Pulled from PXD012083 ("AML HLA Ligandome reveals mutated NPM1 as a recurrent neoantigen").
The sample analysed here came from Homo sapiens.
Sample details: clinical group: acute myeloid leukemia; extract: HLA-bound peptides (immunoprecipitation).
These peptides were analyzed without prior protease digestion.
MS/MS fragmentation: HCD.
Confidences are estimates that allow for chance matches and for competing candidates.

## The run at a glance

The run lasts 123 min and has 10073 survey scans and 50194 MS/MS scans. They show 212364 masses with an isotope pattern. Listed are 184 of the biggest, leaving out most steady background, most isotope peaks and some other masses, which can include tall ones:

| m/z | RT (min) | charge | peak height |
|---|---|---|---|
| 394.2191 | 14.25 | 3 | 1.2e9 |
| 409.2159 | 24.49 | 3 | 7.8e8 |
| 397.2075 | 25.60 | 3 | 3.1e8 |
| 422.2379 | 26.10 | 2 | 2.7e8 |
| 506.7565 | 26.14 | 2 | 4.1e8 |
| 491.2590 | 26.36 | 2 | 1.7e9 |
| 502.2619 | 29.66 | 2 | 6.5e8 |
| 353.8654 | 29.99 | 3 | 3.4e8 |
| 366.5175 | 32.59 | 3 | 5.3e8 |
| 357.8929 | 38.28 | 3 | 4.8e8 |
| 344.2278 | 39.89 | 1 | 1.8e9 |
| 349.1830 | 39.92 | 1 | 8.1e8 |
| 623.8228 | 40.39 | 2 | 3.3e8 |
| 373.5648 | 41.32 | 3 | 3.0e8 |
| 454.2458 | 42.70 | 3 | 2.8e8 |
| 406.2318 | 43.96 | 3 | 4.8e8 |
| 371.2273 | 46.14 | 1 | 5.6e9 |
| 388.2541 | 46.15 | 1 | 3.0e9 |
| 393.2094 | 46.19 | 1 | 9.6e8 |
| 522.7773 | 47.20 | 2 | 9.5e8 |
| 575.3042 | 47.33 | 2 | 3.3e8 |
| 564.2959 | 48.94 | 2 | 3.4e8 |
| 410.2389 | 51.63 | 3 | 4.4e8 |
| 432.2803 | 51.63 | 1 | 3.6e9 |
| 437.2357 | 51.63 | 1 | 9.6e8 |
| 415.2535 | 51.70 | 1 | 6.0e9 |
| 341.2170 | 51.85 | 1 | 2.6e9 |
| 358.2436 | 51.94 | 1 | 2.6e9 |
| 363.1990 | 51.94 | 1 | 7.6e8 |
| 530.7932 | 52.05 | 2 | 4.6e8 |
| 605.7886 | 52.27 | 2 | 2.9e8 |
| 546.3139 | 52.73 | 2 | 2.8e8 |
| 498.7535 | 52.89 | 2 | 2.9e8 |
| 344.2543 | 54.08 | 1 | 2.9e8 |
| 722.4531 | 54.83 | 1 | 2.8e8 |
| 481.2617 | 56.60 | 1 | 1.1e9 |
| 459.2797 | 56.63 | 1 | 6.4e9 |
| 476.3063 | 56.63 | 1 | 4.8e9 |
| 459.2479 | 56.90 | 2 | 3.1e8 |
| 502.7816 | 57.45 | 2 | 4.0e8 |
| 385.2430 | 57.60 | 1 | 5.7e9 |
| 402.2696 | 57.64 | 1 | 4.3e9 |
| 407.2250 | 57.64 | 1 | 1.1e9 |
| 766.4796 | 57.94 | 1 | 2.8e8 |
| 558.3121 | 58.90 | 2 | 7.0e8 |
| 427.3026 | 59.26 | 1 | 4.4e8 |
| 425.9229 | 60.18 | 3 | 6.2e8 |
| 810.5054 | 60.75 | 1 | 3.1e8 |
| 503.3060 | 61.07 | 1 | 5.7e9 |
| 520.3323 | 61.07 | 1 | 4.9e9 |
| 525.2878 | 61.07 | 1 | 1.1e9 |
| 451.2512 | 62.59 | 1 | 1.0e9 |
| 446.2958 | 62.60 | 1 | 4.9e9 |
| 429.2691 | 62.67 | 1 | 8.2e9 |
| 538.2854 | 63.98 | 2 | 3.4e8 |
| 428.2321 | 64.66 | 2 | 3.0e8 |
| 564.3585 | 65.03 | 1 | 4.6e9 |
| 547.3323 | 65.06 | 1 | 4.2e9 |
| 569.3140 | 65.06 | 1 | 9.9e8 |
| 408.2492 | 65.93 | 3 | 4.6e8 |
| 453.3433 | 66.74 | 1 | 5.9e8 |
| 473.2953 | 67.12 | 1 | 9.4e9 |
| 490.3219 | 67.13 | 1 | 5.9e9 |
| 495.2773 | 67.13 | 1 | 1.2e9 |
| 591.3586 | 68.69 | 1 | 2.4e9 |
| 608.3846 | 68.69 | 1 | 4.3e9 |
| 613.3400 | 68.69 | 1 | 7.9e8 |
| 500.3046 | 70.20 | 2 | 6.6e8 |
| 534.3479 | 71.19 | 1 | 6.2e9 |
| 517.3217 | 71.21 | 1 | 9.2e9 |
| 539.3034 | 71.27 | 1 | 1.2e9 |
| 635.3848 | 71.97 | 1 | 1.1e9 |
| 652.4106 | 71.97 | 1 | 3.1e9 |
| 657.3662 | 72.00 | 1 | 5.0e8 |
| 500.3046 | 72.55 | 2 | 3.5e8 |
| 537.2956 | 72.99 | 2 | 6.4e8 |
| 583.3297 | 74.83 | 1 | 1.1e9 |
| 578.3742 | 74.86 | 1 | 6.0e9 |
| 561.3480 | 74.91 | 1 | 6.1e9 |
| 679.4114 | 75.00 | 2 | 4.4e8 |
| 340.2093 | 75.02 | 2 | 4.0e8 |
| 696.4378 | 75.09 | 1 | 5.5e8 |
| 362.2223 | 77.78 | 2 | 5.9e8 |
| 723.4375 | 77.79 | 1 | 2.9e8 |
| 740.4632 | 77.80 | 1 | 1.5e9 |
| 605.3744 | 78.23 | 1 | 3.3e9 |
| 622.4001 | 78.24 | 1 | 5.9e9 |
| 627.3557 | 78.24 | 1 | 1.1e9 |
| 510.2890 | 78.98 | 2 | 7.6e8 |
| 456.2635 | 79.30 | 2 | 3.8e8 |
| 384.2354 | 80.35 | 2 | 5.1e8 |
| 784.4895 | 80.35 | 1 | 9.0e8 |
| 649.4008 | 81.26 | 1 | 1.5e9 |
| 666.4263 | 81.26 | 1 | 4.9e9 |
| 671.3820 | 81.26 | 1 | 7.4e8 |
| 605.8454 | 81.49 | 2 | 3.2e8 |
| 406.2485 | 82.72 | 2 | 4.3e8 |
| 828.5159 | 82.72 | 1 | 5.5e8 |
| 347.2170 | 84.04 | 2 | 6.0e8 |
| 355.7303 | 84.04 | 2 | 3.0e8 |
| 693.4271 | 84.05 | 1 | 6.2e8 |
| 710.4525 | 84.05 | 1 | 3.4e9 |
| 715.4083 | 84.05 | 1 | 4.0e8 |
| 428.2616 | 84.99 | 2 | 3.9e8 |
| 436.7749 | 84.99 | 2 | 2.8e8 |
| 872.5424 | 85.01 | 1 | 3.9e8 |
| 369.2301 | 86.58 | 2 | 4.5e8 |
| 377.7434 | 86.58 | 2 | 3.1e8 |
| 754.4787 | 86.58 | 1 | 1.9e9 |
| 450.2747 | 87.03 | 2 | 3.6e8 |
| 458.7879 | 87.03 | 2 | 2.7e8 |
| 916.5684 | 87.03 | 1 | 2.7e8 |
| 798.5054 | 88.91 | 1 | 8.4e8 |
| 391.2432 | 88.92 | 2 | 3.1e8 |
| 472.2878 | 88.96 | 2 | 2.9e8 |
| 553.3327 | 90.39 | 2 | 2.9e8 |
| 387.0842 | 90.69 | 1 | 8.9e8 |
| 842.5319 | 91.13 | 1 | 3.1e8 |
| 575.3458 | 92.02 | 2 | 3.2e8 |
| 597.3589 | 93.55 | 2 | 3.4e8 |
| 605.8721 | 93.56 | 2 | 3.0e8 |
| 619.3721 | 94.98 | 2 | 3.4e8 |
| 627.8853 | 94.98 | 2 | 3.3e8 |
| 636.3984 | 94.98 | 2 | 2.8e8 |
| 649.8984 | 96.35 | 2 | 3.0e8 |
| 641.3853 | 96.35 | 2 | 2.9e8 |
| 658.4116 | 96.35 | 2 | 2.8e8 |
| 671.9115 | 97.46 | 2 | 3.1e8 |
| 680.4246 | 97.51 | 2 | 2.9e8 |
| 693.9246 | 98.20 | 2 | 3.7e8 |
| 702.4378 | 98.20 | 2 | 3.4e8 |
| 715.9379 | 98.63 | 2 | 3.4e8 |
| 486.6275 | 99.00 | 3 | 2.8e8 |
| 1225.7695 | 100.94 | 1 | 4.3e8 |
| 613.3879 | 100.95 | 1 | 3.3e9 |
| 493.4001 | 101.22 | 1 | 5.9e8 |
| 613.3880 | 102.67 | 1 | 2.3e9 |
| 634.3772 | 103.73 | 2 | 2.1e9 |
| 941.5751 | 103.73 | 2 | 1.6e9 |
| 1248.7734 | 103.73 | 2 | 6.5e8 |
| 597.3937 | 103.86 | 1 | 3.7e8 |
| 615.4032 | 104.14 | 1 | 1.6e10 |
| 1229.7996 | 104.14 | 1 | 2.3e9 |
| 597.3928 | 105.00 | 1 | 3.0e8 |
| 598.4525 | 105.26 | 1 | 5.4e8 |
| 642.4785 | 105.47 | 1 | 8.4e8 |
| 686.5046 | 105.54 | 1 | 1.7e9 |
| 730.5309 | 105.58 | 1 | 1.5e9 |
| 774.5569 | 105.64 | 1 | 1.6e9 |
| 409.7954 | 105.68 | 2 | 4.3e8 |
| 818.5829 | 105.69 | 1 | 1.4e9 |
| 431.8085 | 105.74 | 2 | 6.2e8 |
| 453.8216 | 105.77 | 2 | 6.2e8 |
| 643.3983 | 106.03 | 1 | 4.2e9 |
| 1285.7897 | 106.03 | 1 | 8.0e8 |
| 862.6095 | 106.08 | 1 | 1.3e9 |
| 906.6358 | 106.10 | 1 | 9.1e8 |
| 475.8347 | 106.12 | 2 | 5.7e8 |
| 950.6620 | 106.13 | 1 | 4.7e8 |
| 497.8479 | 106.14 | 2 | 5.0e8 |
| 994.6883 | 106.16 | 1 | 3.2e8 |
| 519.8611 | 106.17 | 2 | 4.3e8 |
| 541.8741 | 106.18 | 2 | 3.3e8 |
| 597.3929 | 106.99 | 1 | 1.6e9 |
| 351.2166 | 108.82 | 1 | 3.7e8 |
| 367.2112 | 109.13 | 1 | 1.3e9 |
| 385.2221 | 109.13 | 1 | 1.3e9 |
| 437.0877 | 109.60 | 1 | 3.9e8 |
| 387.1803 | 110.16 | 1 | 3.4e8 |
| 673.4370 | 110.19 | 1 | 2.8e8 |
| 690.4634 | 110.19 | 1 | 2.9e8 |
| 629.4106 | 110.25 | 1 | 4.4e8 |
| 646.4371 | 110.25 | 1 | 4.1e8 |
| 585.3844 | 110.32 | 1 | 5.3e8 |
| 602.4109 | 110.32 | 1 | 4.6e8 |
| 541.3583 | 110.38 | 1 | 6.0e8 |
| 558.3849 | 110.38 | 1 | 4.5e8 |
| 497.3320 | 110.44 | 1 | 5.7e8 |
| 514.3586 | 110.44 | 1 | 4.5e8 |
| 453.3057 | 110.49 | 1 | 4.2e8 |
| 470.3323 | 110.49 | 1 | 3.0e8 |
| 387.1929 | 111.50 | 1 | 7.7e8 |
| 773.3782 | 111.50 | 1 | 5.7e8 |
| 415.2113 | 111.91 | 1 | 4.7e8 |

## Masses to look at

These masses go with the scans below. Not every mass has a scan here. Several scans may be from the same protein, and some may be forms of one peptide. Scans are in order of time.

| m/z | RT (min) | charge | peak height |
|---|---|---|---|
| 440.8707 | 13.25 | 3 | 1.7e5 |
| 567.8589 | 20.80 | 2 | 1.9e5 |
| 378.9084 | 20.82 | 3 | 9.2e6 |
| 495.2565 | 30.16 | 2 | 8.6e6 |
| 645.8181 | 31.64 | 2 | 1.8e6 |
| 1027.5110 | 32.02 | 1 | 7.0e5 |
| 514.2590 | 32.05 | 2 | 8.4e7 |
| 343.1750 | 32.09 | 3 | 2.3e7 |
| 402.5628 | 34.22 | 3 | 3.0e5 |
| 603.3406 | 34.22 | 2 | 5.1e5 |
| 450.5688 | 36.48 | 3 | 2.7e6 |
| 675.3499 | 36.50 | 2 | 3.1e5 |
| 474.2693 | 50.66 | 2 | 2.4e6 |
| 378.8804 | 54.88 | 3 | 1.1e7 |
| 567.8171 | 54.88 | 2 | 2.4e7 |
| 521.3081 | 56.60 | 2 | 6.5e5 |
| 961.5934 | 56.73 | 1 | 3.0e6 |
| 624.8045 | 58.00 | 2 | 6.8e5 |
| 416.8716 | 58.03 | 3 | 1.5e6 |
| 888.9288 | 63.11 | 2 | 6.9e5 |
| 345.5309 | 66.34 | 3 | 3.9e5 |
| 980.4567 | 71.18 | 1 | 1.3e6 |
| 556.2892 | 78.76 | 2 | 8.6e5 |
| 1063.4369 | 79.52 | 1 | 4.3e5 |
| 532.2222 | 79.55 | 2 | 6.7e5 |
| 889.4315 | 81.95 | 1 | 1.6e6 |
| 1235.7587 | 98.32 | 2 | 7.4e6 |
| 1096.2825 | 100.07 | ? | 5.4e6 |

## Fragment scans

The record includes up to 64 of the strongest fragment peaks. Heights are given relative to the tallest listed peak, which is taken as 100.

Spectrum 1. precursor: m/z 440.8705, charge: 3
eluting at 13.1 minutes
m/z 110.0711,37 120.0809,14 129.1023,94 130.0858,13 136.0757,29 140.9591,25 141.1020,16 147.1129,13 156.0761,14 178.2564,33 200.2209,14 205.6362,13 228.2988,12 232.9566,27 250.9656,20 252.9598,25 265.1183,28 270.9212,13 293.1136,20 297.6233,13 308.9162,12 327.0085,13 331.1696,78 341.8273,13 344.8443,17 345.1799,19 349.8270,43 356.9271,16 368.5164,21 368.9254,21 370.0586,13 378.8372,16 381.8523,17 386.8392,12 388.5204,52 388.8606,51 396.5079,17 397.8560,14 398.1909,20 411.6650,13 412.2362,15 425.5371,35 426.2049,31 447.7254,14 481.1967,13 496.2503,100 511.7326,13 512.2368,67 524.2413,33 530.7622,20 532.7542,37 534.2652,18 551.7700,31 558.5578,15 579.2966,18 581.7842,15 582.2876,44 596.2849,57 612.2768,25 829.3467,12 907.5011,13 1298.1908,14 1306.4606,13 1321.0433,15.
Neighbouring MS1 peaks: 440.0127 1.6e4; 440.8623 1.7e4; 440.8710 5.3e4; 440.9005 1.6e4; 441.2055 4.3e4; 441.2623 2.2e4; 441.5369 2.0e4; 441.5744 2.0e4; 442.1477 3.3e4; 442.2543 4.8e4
Peaks accounted for: no ion series assigned
Call: unidentified

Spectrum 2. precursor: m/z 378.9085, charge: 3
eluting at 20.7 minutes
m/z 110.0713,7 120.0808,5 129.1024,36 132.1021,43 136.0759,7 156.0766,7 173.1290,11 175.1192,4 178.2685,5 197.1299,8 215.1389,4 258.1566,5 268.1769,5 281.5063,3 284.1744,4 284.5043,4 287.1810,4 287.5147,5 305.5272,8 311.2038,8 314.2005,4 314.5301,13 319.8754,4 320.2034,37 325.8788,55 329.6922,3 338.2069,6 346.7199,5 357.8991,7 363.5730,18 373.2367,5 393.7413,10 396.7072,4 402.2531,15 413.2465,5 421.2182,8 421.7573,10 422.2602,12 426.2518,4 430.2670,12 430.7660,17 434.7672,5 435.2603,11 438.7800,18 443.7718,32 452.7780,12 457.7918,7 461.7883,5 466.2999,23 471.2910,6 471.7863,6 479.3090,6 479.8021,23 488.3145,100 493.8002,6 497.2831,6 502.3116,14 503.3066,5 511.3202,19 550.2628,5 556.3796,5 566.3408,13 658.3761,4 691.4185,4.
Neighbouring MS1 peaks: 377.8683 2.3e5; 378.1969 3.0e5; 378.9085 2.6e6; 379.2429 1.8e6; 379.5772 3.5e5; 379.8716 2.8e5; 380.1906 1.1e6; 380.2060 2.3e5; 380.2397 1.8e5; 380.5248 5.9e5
Peaks accounted for: y1 +L (132.10), y7+++ (284.17), b5++ (338.21), b6++ +K (402.25), b7++ +T (452.78), b8++ +V (502.31), b2-NH3 (268.18), b5-NH3 (658.38), b5-NH3++ (329.69), b6-NH3++ (393.74), b7-H2O++ (443.77), b8-NH3++ (493.80), precursor-NH3+++ (373.24), imm F (120.08)
Call: KRFSRKTVL (confidence 0.98)
Protein: Serine/threonine-protein kinase VRK1 (VRK1, Q99986)

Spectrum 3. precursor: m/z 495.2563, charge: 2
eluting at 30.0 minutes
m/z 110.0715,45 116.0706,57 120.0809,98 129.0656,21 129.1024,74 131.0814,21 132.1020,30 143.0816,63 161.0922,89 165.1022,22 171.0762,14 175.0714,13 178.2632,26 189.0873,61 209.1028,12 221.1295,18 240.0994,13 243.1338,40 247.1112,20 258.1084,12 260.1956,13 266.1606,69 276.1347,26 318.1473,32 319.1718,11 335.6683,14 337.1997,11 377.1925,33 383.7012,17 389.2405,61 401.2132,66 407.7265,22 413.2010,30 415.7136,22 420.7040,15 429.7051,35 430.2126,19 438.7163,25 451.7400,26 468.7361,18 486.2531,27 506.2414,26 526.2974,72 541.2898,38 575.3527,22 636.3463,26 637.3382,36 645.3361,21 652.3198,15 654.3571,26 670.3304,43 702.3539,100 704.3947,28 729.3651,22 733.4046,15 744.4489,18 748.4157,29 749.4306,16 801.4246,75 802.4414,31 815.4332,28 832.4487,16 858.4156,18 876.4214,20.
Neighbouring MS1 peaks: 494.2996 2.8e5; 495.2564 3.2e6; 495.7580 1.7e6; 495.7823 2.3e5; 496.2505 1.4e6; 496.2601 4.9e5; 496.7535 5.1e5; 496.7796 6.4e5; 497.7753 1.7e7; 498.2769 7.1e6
Peaks accounted for: y1 +L (132.10), y3 +KE (389.24), y4 +H (526.30), y5 +Q (654.36), y6 +F (801.42), y6++ (401.21), y7++ +T (451.74), b2 +ST (189.09), b6 (729.37), b7 +E (858.42), b7++ (429.71), y2-H2O (243.13), y5-H2O (636.35), y5-NH3 (637.34), y5-NH3++ (319.17), b2-H2O (171.08), b3-H2O (318.15), b7-H2O++ (420.70), a2 (161.09), precursor-H2O++ (486.25), HK internal (266.16), FQ internal (276.13), FQHK internal (541.29), imm H (110.07), imm F (120.08)
Call: STFQHKEL (confidence 0.99)
Protein: Caspase-2 (CASP2, P42575)

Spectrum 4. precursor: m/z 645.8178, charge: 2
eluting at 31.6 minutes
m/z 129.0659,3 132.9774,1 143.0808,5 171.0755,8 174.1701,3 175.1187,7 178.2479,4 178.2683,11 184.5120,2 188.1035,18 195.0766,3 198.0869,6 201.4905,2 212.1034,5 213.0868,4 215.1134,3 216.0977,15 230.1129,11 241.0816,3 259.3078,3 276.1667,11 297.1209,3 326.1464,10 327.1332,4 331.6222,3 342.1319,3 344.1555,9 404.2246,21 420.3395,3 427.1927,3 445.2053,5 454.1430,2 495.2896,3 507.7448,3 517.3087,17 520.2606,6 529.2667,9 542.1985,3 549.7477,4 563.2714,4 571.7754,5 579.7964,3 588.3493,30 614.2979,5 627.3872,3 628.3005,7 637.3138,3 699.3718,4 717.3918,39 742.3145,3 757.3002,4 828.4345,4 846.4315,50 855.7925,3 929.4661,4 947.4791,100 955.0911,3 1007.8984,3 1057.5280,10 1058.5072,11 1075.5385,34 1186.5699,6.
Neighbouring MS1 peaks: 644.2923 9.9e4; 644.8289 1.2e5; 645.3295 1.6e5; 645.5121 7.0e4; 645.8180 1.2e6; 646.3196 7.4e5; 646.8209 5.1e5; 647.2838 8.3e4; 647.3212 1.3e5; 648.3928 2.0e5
Peaks accounted for: y1 +R (175.12), y2 +T (276.17), y3 +Q (404.22), y4 +I (517.31), y5 +A (588.35), y6 +E (717.39), y7 +E (846.43), y8 +T (947.48), y9 +Q (1075.54), b2 +NT (216.10), b3 +Q (344.16), b4 +T (445.21), y6-H2O (699.37), y8-H2O (929.47), y9-H2O (1057.53), y9-NH3 (1058.51), y9-H2O++ (529.27), y10-H2O++ (579.80), b2-H2O (198.09), b3-H2O (326.15), b3-NH3 (327.13), b4-H2O (427.19), b7-NH3 (757.30), a2 (188.10), TQ-H2O internal (212.10), TQ internal (230.11)
Call: NTQTEEAIQTR (confidence 0.99)
Protein: Serine/threonine-protein kinase VRK1 (VRK1, Q99986)

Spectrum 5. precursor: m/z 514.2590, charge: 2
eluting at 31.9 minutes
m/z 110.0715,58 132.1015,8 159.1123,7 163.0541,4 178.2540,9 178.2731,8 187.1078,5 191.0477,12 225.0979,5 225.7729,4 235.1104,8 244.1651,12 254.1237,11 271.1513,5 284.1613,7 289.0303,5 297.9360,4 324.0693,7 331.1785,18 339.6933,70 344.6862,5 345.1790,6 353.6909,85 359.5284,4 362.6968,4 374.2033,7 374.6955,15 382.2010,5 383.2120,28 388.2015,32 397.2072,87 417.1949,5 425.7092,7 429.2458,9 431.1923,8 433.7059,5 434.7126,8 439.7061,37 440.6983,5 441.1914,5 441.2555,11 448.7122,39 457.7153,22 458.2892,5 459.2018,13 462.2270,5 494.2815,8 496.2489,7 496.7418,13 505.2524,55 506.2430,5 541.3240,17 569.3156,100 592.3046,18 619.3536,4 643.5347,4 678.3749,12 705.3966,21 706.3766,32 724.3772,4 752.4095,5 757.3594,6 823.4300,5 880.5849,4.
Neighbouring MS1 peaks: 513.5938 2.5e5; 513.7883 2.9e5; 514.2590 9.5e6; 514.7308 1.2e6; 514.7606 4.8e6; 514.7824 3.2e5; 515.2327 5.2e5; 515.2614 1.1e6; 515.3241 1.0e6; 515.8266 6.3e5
Peaks accounted for: y1 +L (132.10), y2 +C (235.11), y4 +HS (459.20), y7 +LGQ (757.36), b2 +NR (271.15), b4 +LG (441.26), b5 +Q (569.32), b6 +H (706.38), b6++ (353.69), b7++ +S (397.21), b8++ +C (448.71), y4-H2O (441.19), b2-NH3 (254.12), b6-H2O++ (344.69), b6-NH3++ (345.18), b7-H2O++ (388.20), b8-H2O++ (439.71), a5 (541.32), a6 (678.37), precursor-H2O++ (505.25), SC-CO internal (163.05), SC internal (191.05), HS internal (225.10), imm H (110.07)
Call: NRLGQHSCL (confidence 0.99)
Protein: Zinc finger protein 330 (ZNF330, Q9Y3S2)

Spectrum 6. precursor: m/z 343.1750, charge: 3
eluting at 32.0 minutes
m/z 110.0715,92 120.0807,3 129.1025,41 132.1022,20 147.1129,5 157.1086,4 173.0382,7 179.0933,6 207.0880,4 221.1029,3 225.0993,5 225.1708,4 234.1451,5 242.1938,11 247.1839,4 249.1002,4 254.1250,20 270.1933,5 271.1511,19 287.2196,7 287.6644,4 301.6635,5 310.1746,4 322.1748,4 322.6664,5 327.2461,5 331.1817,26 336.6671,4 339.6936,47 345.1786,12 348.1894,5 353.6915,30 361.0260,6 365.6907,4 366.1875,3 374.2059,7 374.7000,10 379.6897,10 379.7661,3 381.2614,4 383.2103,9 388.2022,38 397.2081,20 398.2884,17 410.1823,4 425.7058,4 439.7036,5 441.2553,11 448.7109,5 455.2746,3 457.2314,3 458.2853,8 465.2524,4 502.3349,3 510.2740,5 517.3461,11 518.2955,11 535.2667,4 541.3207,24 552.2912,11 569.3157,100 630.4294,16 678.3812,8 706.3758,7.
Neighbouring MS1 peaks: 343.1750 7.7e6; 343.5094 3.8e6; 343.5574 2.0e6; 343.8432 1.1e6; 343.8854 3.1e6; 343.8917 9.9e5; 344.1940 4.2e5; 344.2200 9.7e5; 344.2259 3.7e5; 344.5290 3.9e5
Same neutral mass as scan 5, in a different charge state and at about the same time. The peaks in common include that scan's b2, b4, b5, b6, b6++, b7++, b8++ and y1.
Peaks accounted for: y1 +L (132.10), b2 +NR (271.15), b4 +LG (441.26), b5 +Q (569.32), b6 +H (706.38), b6++ (353.69), b7++ +S (397.21), b8++ +C (448.71), y4-H2O++ (221.10), b2-NH3 (254.13), b5-NH3 (552.29), b6-NH3++ (345.18), b7-H2O++ (388.20), b8-H2O++ (439.70), a5 (541.32), a6 (678.38), HS-H2O internal (207.09), HS internal (225.10), RL internal (270.19), RLGQ internal (455.27), imm H (110.07)
Call: NRLGQHSCL (confidence 0.99)
Protein: Zinc finger protein 330 (ZNF330, Q9Y3S2)

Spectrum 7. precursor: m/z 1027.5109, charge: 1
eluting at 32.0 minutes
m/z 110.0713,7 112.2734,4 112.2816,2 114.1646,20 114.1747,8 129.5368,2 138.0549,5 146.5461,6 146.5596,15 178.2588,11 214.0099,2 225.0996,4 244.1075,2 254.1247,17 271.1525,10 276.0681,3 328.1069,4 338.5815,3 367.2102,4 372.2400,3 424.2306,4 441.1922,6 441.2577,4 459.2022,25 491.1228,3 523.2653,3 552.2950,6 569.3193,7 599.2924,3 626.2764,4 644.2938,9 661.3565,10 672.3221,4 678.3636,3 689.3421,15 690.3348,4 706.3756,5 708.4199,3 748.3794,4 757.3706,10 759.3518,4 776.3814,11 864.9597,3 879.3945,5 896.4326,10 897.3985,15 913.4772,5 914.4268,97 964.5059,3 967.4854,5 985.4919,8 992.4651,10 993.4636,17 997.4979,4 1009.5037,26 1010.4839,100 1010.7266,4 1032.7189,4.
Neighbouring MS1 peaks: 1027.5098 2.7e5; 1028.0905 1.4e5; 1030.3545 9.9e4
The same neutral mass as scan 5, in a different charge state and at about the same time. The peaks in common include scan 5's b2, b4, b5, b6, y4 and y7.
Peaks accounted for: y4 (459.20), y6 +GQ (644.29), y7 +L (757.37), y8 +R (913.48), b2 +NR (271.15), b4 +LG (441.26), b5 +Q (569.32), b6 +H (706.38), b8 +SC (896.43), y4-H2O (441.19), y6-H2O (626.28), b4-NH3 (424.23), b5-NH3 (552.30), b6-NH3 (689.34), b7-NH3 (776.38), b8-NH3 (879.39), precursor-H2O (1009.50), precursor-NH3 (1010.48), HS internal (225.10), HSC internal (328.11), imm H (110.07)
Call: NRLGQHSCL (confidence 0.99)
Protein: Zinc finger protein 330 (ZNF330, Q9Y3S2)

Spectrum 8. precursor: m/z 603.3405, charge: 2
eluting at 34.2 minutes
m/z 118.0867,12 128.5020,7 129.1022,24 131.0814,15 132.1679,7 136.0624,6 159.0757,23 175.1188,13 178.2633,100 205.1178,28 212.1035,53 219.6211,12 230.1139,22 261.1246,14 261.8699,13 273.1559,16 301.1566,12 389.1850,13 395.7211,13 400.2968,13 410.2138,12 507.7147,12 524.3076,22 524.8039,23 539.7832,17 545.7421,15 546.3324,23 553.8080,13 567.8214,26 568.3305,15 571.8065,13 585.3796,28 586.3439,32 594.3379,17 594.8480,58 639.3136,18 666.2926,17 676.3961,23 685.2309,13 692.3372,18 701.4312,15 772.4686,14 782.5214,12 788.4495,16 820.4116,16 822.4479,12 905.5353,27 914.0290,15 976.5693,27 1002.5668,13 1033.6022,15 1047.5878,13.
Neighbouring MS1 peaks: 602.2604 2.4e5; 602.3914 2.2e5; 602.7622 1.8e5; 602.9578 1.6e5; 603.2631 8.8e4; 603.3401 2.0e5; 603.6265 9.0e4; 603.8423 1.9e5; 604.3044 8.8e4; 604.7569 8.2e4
Peaks accounted for: y1 +V (118.09), y2 +S (205.12), y6 (676.40), y8 +TK (905.54), y9 +A (976.57), y10 +A (1047.59), y10++ (524.31), y11++ +S (567.82), b2 +AS (159.08), b3 +A (230.11), b4 +A (301.16), b3-H2O (212.10), a2 (131.08), a4 (273.16), precursor-H2O++ (594.34)
Call: ASAATKKITESV (confidence 0.99)
Protein: Synapse-associated protein 1 (SYAP1, Q96A49)

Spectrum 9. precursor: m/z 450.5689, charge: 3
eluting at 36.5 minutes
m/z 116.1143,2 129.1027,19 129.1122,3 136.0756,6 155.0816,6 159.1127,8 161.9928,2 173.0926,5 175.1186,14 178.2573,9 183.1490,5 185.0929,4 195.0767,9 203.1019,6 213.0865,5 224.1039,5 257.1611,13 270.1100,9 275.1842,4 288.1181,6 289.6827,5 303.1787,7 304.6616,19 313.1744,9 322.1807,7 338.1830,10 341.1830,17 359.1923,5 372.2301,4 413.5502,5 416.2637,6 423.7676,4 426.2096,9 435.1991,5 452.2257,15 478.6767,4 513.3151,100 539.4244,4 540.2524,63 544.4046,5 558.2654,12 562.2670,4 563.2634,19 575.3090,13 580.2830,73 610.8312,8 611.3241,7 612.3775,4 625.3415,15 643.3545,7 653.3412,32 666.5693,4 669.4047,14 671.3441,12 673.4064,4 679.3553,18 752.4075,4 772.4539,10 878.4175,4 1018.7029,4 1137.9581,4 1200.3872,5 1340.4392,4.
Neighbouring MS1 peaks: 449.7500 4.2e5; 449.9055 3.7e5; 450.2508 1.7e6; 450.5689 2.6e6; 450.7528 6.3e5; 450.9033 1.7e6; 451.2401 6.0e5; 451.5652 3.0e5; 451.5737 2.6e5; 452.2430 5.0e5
Peaks accounted for: y1 +R (175.12), y2 +Y (338.18), y3 +N (452.23), y4 +Q (580.28), y5 +V (679.36), y9++ (575.31), y10++ +A (610.83), b3 +EAS (288.12), b5 +RN (558.27), b6 +I (671.34), y3-NH3 (435.20), y4-NH3 (563.26), b3-H2O (270.11), b4-H2O (426.21), b5-H2O (540.25), b6-H2O (653.34), b7-H2O (752.41), a2 (173.09), a6 (643.35), imm R (129.11), imm Y (136.08)
Call: EASRNIVQNYR (confidence 0.99)
Protein: Sideroflexin-3 (SFXN3, Q9BWM7)

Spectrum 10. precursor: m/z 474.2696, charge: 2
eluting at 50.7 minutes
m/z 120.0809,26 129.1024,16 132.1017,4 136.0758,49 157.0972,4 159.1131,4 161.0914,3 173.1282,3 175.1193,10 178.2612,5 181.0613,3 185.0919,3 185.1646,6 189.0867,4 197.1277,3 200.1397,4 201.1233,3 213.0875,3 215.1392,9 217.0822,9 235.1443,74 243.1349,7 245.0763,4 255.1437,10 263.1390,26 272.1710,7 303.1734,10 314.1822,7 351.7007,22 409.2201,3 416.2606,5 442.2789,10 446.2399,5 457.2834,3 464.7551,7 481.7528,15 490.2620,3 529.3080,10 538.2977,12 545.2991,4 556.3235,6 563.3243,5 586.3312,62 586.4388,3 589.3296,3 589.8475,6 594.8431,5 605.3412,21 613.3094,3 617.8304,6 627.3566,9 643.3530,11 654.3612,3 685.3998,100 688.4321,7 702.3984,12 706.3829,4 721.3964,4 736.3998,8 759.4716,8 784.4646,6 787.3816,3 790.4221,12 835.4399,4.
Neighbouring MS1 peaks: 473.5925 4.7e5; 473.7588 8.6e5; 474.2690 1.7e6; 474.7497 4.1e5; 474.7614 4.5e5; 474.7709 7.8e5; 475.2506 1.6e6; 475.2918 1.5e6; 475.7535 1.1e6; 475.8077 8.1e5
Peaks accounted for: y1 +R (175.12), y2 +P (272.17), y5 +GSI (529.31), y6 +G (586.33), y7 +V (685.40), y8 +V (784.46), b2 +YV (263.14), y2-NH3 (255.14), a2 (235.14), VG-CO internal (129.10), VG internal (157.10), SI-CO internal (173.13), SI internal (201.12), imm Y (136.08)
Call: YVVGGSIPR (confidence 0.99)
Protein: Kelch repeat and BTB domain-containing protein 4 (KBTBD4, Q9NVX7)

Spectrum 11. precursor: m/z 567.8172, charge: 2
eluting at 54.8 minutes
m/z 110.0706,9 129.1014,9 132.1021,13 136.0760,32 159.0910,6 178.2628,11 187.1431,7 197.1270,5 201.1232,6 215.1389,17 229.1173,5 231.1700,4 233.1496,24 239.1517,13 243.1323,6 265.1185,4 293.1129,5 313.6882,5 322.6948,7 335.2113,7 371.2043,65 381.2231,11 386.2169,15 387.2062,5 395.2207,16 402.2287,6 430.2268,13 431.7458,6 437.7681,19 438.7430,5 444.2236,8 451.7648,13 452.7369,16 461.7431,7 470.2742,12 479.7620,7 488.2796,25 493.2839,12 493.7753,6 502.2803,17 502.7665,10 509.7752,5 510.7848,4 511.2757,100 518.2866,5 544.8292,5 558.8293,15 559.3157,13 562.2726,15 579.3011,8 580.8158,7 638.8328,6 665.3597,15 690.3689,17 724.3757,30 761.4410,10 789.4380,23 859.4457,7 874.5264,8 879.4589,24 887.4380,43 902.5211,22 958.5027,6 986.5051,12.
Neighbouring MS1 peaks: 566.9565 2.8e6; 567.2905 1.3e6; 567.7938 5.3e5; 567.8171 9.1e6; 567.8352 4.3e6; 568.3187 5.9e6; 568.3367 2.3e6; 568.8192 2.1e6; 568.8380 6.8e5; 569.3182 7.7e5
Peaks accounted for: y1 +L (132.10), y2 +V (231.17), y5 +RDY (665.36), y7 +VD (879.46), y8++ +R (518.29), b4 (470.27), b5++ +R (313.69), b6++ +D (371.20), b7++ +Y (452.74), y8-NH3++ (509.78), b2-NH3 (239.15), b6-NH3 (724.38), b7-NH3 (887.44), b7-NH3++ (444.22), b8-NH3 (986.51), imm Y (136.08)
Call: VRVDRDYVL (confidence 0.99)
Protein: Protein HTATIP2 (HTATIP2, Q9BUP3)

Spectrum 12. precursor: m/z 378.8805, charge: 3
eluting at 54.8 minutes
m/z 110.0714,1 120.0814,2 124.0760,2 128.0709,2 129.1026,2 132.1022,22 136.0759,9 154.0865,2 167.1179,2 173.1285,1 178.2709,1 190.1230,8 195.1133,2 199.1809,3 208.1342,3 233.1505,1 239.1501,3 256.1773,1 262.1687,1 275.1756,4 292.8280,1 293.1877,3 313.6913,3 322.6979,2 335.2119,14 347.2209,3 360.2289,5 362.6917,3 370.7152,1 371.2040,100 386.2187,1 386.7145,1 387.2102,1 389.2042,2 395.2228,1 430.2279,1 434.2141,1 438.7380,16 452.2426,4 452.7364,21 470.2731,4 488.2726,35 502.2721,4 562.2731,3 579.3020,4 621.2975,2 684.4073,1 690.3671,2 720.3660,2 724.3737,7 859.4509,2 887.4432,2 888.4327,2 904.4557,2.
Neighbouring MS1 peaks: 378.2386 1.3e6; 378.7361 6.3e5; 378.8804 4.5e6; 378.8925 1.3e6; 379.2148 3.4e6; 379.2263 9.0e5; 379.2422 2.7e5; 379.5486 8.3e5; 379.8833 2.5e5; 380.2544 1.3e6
The same neutral mass as scan 11, at another charge and at about the same time. Shared peaks include that scan's b4, b5++, b6++, b7++ and y1.
Peaks accounted for: y1 +L (132.10), b2 +VR (256.18), b4 +VD (470.27), b5++ +R (313.69), b6++ +D (371.20), b7++ +Y (452.74), b8++ +V (502.27), b2-NH3 (239.15), b6-NH3 (724.37), b6-NH3++ (362.69), b7-NH3 (887.44), imm Y (136.08)
Call: VRVDRDYVL (confidence 0.99)
Protein: Protein HTATIP2 (HTATIP2, Q9BUP3)

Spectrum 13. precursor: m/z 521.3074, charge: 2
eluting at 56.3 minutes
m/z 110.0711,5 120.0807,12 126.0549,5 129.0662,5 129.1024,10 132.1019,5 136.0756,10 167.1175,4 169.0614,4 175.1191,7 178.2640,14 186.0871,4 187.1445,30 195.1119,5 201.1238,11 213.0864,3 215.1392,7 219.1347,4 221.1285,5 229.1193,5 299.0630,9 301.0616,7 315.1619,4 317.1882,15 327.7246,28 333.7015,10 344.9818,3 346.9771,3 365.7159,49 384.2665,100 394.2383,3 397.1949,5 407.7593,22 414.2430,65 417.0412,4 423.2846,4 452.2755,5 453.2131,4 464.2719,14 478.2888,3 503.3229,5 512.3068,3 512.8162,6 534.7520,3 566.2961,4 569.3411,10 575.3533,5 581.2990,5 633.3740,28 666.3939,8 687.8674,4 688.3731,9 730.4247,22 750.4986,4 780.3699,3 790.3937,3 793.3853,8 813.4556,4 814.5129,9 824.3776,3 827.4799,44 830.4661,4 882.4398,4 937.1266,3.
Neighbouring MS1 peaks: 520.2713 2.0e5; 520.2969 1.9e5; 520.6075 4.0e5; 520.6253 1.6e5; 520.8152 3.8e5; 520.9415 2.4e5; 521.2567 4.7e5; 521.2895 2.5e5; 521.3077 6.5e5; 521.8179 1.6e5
Peaks accounted for: no ion series assigned
Call: not identified

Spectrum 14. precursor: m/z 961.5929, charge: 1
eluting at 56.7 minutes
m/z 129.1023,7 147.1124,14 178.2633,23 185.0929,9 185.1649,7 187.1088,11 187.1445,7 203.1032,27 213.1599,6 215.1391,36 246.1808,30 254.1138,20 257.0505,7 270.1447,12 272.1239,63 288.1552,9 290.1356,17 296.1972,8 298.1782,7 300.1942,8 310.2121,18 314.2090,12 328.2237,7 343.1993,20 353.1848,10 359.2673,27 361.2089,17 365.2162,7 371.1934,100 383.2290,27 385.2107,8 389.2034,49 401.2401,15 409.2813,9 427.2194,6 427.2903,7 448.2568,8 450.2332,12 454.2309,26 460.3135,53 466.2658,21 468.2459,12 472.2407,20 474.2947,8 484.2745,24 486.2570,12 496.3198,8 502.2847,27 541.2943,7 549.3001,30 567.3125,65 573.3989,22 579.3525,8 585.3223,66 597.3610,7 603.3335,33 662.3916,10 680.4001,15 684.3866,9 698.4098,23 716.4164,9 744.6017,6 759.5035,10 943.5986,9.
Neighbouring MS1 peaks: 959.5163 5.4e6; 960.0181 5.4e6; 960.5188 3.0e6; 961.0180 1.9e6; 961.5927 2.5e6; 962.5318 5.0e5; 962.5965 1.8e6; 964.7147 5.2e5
Peaks accounted for: y1 +K (147.11), y2 +V (246.18), y3 +I (359.27), y4 +T (460.31), y5 +I (573.40), y7 +SV (759.50), b2 +TT (203.10), b3 +S (290.14), b4 +V (389.20), b5 +I (502.28), b6 +T (603.33), b7 +I (716.42), y1-H2O (129.10), b4-H2O (371.19), b5-H2O (484.27), b6-H2O (585.32), b7-H2O (698.41), a4 (361.21), a5 (474.29), precursor-H2O (943.60), VI-CO internal (185.16), SV internal (187.11), IT-CO internal (187.14), VI internal (213.16), IT internal (215.14), TSV-H2O internal (270.14), TSV internal (288.16), VIT-H2O internal (296.20), SVI internal (300.19), ITI-H2O internal (310.21), VIT internal (314.21), ITI internal (328.22), TSVI internal (401.24), VITI internal (427.29)
Call: TTSVITIVK (confidence 0.99)
Protein: Transcription factor MafK (MAFK, O60675)

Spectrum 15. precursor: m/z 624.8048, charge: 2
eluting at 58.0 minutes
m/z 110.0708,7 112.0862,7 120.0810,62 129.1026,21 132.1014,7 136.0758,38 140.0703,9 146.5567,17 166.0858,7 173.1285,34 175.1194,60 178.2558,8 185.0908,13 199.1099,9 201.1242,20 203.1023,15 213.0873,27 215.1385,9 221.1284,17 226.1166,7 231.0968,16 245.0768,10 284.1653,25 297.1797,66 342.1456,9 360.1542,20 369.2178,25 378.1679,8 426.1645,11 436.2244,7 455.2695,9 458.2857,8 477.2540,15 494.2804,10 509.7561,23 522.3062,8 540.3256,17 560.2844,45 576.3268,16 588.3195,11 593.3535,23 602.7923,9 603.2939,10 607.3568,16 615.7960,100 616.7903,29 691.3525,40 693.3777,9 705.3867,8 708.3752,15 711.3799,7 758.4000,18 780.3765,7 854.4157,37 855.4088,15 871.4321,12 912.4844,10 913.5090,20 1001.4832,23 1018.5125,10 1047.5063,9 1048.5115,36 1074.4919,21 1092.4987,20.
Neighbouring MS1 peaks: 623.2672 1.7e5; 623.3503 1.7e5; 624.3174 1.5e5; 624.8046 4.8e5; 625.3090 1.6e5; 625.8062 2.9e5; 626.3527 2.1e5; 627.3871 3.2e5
Peaks accounted for: y1 +R (175.12), y3 +YR (494.28), y4 +V (593.35), y4++ (297.18), y5 +D (708.38), y6 +Y (871.43), y6++ (436.22), y7 +F (1018.51), y7++ (509.76), y8++ +T (560.28), b2 +ET (231.10), b3 +F (378.17), b8 (1074.49), y3-NH3 (477.25), y4-NH3 (576.33), y5-NH3 (691.35), y6-NH3 (854.42), y7-NH3 (1001.48), b2-H2O (213.09), b3-H2O (360.15), a2 (203.10), precursor-H2O++ (615.80), FYD internal (426.16), imm R-NH3 (112.09), imm F (120.08), imm Y (136.08)
Call: ETFYDVYRR (confidence 0.99)
Protein: Ubiquinol-cytochrome c reductase complex assembly factor 5 (UQCC5, Q8WVI0)

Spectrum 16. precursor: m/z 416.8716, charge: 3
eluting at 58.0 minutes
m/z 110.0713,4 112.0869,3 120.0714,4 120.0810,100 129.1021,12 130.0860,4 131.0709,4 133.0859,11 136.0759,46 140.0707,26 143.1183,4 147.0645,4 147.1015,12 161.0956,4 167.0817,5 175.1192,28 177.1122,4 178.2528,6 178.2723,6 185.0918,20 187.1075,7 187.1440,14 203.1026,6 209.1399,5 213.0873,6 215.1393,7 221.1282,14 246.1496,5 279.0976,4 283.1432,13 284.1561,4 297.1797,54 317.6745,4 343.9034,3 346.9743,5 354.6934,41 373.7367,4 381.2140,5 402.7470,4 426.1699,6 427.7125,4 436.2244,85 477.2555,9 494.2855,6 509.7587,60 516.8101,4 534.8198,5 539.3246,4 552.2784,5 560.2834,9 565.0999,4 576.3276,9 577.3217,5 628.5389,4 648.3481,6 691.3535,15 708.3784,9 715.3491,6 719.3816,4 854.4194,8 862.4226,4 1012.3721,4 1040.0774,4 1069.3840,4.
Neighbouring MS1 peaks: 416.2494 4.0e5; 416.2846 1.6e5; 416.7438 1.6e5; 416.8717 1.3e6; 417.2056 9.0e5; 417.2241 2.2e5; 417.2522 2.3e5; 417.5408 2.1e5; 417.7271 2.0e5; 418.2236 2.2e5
Same neutral mass as scan 15, in a different charge state and at about the same time. Shared peaks include scan 15's y1, y3, y4++, y5, y6++, y7++ and y8++.
Peaks accounted for: y1 +R (175.12), y3 +YR (494.29), y4++ +V (297.18), y5 +D (708.38), y5++ (354.69), y6++ +Y (436.22), y7++ +F (509.76), y8++ +T (560.28), y3-NH3 (477.26), y4-NH3 (576.33), y5-NH3 (691.35), y6-NH3 (854.42), y6-NH3++ (427.71), b2-H2O (213.09), a2 (203.10), YD internal (279.10), imm R-NH3 (112.09), imm F (120.08), imm Y (136.08)
Call: ETFYDVYRR (confidence 0.99)
Protein: Ubiquinol-cytochrome c reductase complex assembly factor 5 (UQCC5, Q8WVI0)

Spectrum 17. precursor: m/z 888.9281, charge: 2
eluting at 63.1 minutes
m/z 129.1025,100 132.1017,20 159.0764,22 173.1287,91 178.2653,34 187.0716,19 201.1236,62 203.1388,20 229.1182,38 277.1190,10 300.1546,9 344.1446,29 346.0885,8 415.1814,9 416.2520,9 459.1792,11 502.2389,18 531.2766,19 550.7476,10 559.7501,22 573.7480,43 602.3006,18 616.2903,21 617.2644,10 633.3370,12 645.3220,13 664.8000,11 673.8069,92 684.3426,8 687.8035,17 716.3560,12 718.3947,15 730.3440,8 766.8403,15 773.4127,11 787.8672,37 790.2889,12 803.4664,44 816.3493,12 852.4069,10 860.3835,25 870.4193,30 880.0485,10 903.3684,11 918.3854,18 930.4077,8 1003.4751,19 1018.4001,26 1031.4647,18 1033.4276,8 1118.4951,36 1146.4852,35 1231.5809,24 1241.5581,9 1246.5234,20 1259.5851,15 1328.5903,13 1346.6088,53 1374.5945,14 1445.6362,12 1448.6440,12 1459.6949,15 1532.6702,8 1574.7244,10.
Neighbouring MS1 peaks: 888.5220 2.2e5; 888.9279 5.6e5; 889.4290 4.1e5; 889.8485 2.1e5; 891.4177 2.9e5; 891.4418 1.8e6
Peaks accounted for: y1 +I (132.10), y2 +A (203.14), y13 (1448.64), b2 +TV (201.12), b4 +KS (416.25), b5 +D (531.28), b6 +N (645.32), b7 +K (773.41), b9 +DD (1003.48), b9++ (502.24), b10 +D (1118.50), b10++ (559.75), b11 +I (1231.58), b11++ (616.29), b12 +D (1346.61), b12++ (673.81), b13 +I (1459.69), b13++ (730.34), b14 +D (1574.72), b14++ (787.87), y3-H2O (300.15), b10-H2O++ (550.75), b12-H2O (1328.59), b12-H2O++ (664.80), a2 (173.13), DA-CO internal (159.08), DA internal (187.07), DI internal (229.12), DDI internal (344.14), DDD internal (346.09), DIDA internal (415.18)
Call: TVKSDNKDDDIDIDAI (confidence 0.99)
Protein: Eukaryotic translation initiation factor 5 (EIF5, P55010)

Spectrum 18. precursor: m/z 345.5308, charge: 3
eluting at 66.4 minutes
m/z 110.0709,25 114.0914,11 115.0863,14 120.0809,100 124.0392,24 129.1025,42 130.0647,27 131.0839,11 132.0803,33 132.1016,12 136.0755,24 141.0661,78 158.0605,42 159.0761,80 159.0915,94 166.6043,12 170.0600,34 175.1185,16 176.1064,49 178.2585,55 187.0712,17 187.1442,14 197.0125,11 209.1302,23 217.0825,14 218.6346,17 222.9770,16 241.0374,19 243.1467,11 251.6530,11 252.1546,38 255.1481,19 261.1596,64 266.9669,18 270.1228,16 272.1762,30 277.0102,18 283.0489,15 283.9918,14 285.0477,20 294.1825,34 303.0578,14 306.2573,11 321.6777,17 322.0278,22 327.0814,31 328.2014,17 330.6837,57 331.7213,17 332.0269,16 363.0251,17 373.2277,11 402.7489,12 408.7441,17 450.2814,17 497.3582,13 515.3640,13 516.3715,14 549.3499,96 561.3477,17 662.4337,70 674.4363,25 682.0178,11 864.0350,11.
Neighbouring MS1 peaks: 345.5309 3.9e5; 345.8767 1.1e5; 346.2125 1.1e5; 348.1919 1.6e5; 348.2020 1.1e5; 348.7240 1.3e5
Peaks accounted for: y2 +KF (294.18), y3 +R (450.28), y4 +V (549.35), y5 +L (662.43), y5++ (331.72), b2 +GE (187.07), a2 (159.08), LVRK internal (497.36), imm F (120.08), imm W (159.09)
Call: GEWLVRKF (confidence 0.99)
Protein: Protein HTATIP2 (HTATIP2, Q9BUP3)

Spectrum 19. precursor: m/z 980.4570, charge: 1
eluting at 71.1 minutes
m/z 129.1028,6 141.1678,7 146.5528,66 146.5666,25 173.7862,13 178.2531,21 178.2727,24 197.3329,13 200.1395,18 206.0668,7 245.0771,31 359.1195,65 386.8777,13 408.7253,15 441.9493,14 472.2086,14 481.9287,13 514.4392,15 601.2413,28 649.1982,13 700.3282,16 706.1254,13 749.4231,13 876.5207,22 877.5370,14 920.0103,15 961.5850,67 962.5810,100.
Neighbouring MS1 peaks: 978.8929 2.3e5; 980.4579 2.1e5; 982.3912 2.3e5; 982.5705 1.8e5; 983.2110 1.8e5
Peaks accounted for: b2 +DE (245.08), b3 +N (359.12), b4 +I (472.21), b5 +E (601.24), b6 +V (700.33)
Call: DENIEVVY (confidence 0.98)
Protein: Eukaryotic translation initiation factor 5 (EIF5, P55010)

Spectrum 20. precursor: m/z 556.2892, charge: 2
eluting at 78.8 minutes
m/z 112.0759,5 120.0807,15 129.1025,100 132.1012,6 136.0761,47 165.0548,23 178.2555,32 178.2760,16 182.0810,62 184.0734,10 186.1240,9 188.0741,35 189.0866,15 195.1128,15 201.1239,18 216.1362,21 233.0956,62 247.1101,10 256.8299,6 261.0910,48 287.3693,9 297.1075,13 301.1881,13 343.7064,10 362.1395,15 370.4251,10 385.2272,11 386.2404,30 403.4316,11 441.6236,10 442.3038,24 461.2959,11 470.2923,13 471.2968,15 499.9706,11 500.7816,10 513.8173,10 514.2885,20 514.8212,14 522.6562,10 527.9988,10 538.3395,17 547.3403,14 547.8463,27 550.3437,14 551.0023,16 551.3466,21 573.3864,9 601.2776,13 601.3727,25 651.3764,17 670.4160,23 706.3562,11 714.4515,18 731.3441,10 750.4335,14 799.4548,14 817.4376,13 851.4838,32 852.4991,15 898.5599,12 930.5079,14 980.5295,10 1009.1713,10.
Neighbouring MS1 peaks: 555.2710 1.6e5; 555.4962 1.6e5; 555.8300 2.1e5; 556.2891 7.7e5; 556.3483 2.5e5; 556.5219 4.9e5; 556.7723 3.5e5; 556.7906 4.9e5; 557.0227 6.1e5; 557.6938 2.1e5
Peaks accounted for: y1 +Y (182.08), y2 +D (297.11), y5 +KLL (651.38), y6 +V (750.43), y7 +T (851.48), y8 +E (980.53), b2 +ME (261.09), b3 +T (362.14), b8 (930.51), a2 (233.10), TVKL internal (442.30), imm Y (136.08)
Call: METVKLLDY (confidence 0.99)
Protein: Serine/threonine-protein kinase VRK1 (VRK1, Q99986)

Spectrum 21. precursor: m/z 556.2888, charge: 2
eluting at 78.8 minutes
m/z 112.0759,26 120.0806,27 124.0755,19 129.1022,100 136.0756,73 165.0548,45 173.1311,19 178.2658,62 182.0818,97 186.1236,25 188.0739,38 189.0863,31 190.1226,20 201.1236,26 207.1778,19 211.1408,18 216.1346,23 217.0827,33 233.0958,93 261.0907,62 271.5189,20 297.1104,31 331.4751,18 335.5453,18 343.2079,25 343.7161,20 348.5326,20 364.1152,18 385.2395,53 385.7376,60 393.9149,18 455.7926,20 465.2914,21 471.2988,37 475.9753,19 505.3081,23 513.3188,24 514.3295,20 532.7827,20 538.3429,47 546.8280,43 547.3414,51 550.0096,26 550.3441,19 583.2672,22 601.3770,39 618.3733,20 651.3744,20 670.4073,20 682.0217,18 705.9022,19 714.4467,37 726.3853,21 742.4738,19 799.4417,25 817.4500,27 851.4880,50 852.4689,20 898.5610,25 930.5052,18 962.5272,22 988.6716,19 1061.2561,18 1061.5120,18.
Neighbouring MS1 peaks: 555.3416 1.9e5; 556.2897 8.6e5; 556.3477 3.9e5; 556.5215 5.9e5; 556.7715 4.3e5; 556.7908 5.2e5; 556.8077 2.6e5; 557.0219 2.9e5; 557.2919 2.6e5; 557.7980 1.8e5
Same precursor as scan 20 and at about the same time. Shared peaks include scan 20's b2, b8, y1, y2, y5 and y7.
Peaks accounted for: y1 +Y (182.08), y2 +D (297.11), y5 +KLL (651.37), y7 +TV (851.49), b2 +ME (261.09), b8 (930.51), y8-H2O (962.53), a2 (233.10), imm Y (136.08)
Call: METVKLLDY (confidence 0.95)
Protein: Serine/threonine-protein kinase VRK1 (VRK1, Q99986)

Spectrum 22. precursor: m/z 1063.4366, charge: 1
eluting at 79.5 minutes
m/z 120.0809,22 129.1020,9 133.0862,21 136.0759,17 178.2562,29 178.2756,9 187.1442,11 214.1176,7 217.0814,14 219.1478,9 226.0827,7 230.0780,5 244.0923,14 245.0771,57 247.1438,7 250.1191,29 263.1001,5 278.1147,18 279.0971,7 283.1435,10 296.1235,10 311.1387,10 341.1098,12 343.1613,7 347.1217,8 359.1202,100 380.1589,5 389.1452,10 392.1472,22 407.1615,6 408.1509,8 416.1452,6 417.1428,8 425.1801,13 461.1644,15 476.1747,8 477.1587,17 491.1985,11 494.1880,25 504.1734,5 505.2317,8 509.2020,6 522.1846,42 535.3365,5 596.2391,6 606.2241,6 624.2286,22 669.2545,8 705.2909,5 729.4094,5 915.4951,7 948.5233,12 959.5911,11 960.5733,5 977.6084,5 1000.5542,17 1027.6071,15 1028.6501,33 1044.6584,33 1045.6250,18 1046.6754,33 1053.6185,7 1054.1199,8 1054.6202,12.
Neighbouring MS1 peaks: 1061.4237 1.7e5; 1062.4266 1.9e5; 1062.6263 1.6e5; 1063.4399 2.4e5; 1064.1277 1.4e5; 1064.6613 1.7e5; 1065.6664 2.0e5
Peaks accounted for: y2 +NY (296.12), b2 +DE (245.08), b3 +N (359.12), b4 +Y (522.18), b5 +F (669.25), y2-H2O (278.11), b4-H2O (504.17), a2 (217.08), a4 (494.19), NYF internal (425.18), imm F (120.08), imm Y (136.08)
Call: DENYFVNY (confidence 0.99)
Protein: Kelch repeat and BTB domain-containing protein 4 (KBTBD4, Q9NVX7)

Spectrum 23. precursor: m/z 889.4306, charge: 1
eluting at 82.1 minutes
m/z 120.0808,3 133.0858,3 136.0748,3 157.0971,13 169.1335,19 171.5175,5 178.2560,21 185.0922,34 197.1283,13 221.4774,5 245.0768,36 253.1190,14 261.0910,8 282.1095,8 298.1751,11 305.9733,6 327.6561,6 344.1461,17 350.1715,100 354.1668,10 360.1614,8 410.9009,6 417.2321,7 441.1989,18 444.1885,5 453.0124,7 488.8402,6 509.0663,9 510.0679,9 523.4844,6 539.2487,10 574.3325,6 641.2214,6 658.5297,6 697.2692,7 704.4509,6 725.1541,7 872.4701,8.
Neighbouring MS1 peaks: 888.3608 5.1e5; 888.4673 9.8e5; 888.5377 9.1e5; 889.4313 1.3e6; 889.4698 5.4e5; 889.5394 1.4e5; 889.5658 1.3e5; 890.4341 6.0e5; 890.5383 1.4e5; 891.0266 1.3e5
Peaks accounted for: y2 +SF (253.12), y3 +P (350.17), b2 +DE (245.08), b3 +V (344.15), b4 +P (441.20), imm F (120.08)
Call: DEVPVPSF (confidence 0.90)
Protein: Major centromere autoantigen B (CENPB, P07199)

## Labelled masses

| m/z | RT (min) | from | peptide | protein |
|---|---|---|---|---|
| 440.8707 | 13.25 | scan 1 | no label | - |
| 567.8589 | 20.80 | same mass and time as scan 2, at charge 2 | KRFSRKTVL | VRK1 |
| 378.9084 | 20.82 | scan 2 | KRFSRKTVL | VRK1 |
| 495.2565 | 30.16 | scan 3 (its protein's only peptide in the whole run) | STFQHKEL | CASP2 (rests on one peptide) |
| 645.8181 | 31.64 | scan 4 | NTQTEEAIQTR | VRK1 |
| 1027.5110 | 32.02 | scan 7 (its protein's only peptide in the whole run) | NRLGQHSCL | ZNF330 (rests on one peptide) |
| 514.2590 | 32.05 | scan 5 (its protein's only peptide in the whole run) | NRLGQHSCL | ZNF330 (rests on one peptide) |
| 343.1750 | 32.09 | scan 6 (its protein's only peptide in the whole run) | NRLGQHSCL | ZNF330 (rests on one peptide) |
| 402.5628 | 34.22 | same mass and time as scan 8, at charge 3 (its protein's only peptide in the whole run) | ASAATKKITESV | SYAP1 (rests on one peptide) |
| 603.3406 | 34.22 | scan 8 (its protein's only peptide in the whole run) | ASAATKKITESV | SYAP1 (rests on one peptide) |
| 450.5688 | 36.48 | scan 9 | EASRNIVQNYR | SFXN3 |
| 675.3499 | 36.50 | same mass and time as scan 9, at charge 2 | EASRNIVQNYR | SFXN3 |
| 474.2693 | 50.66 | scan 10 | YVVGGSIPR | KBTBD4 |
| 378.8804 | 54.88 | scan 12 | VRVDRDYVL | HTATIP2 |
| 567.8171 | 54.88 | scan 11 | VRVDRDYVL | HTATIP2 |
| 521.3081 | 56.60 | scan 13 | no label | - |
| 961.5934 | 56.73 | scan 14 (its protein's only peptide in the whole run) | TTSVITIVK | MAFK (rests on one peptide) |
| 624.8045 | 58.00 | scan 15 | ETFYDVYRR | UQCC5 |
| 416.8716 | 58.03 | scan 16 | ETFYDVYRR | UQCC5 |
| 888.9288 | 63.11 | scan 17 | TVKSDNKDDDIDIDAI | EIF5 |
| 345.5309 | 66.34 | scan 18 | GEWLVRKF | HTATIP2 |
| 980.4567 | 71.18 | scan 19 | DENIEVVY | EIF5 |
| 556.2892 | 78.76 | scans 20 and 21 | METVKLLDY | VRK1 |
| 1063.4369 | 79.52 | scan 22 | DENYFVNY | KBTBD4 |
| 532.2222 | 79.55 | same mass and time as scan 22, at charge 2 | DENYFVNY | KBTBD4 |
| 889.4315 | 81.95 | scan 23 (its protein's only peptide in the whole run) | DEVPVPSF | CENPB (rests on one peptide) |
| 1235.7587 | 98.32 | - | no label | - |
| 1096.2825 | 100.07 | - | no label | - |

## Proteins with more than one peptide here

- Scans 2, 4, 20 and 21: 3 peptides of Serine/threonine-protein kinase VRK1 (VRK1, Q99986). These scans cover residues 147-155, 303-311 and 377-387 of its 396 residues.
- Scans 10 and 22: 2 peptides of Kelch repeat and BTB domain-containing protein 4 (KBTBD4, Q9NVX7). These scans cover residues 28-35 and 304-312 of its 534 residues.
- Scans 11, 12 and 18: 2 peptides of Protein HTATIP2 (HTATIP2, Q9BUP3). These scans cover residues 105-113 and 180-187 of its 242 residues.
- Scans 17 and 19: 2 peptides of Eukaryotic translation initiation factor 5 (EIF5, P55010). These scans cover residues 398-405 and 416-431 of its 431 residues.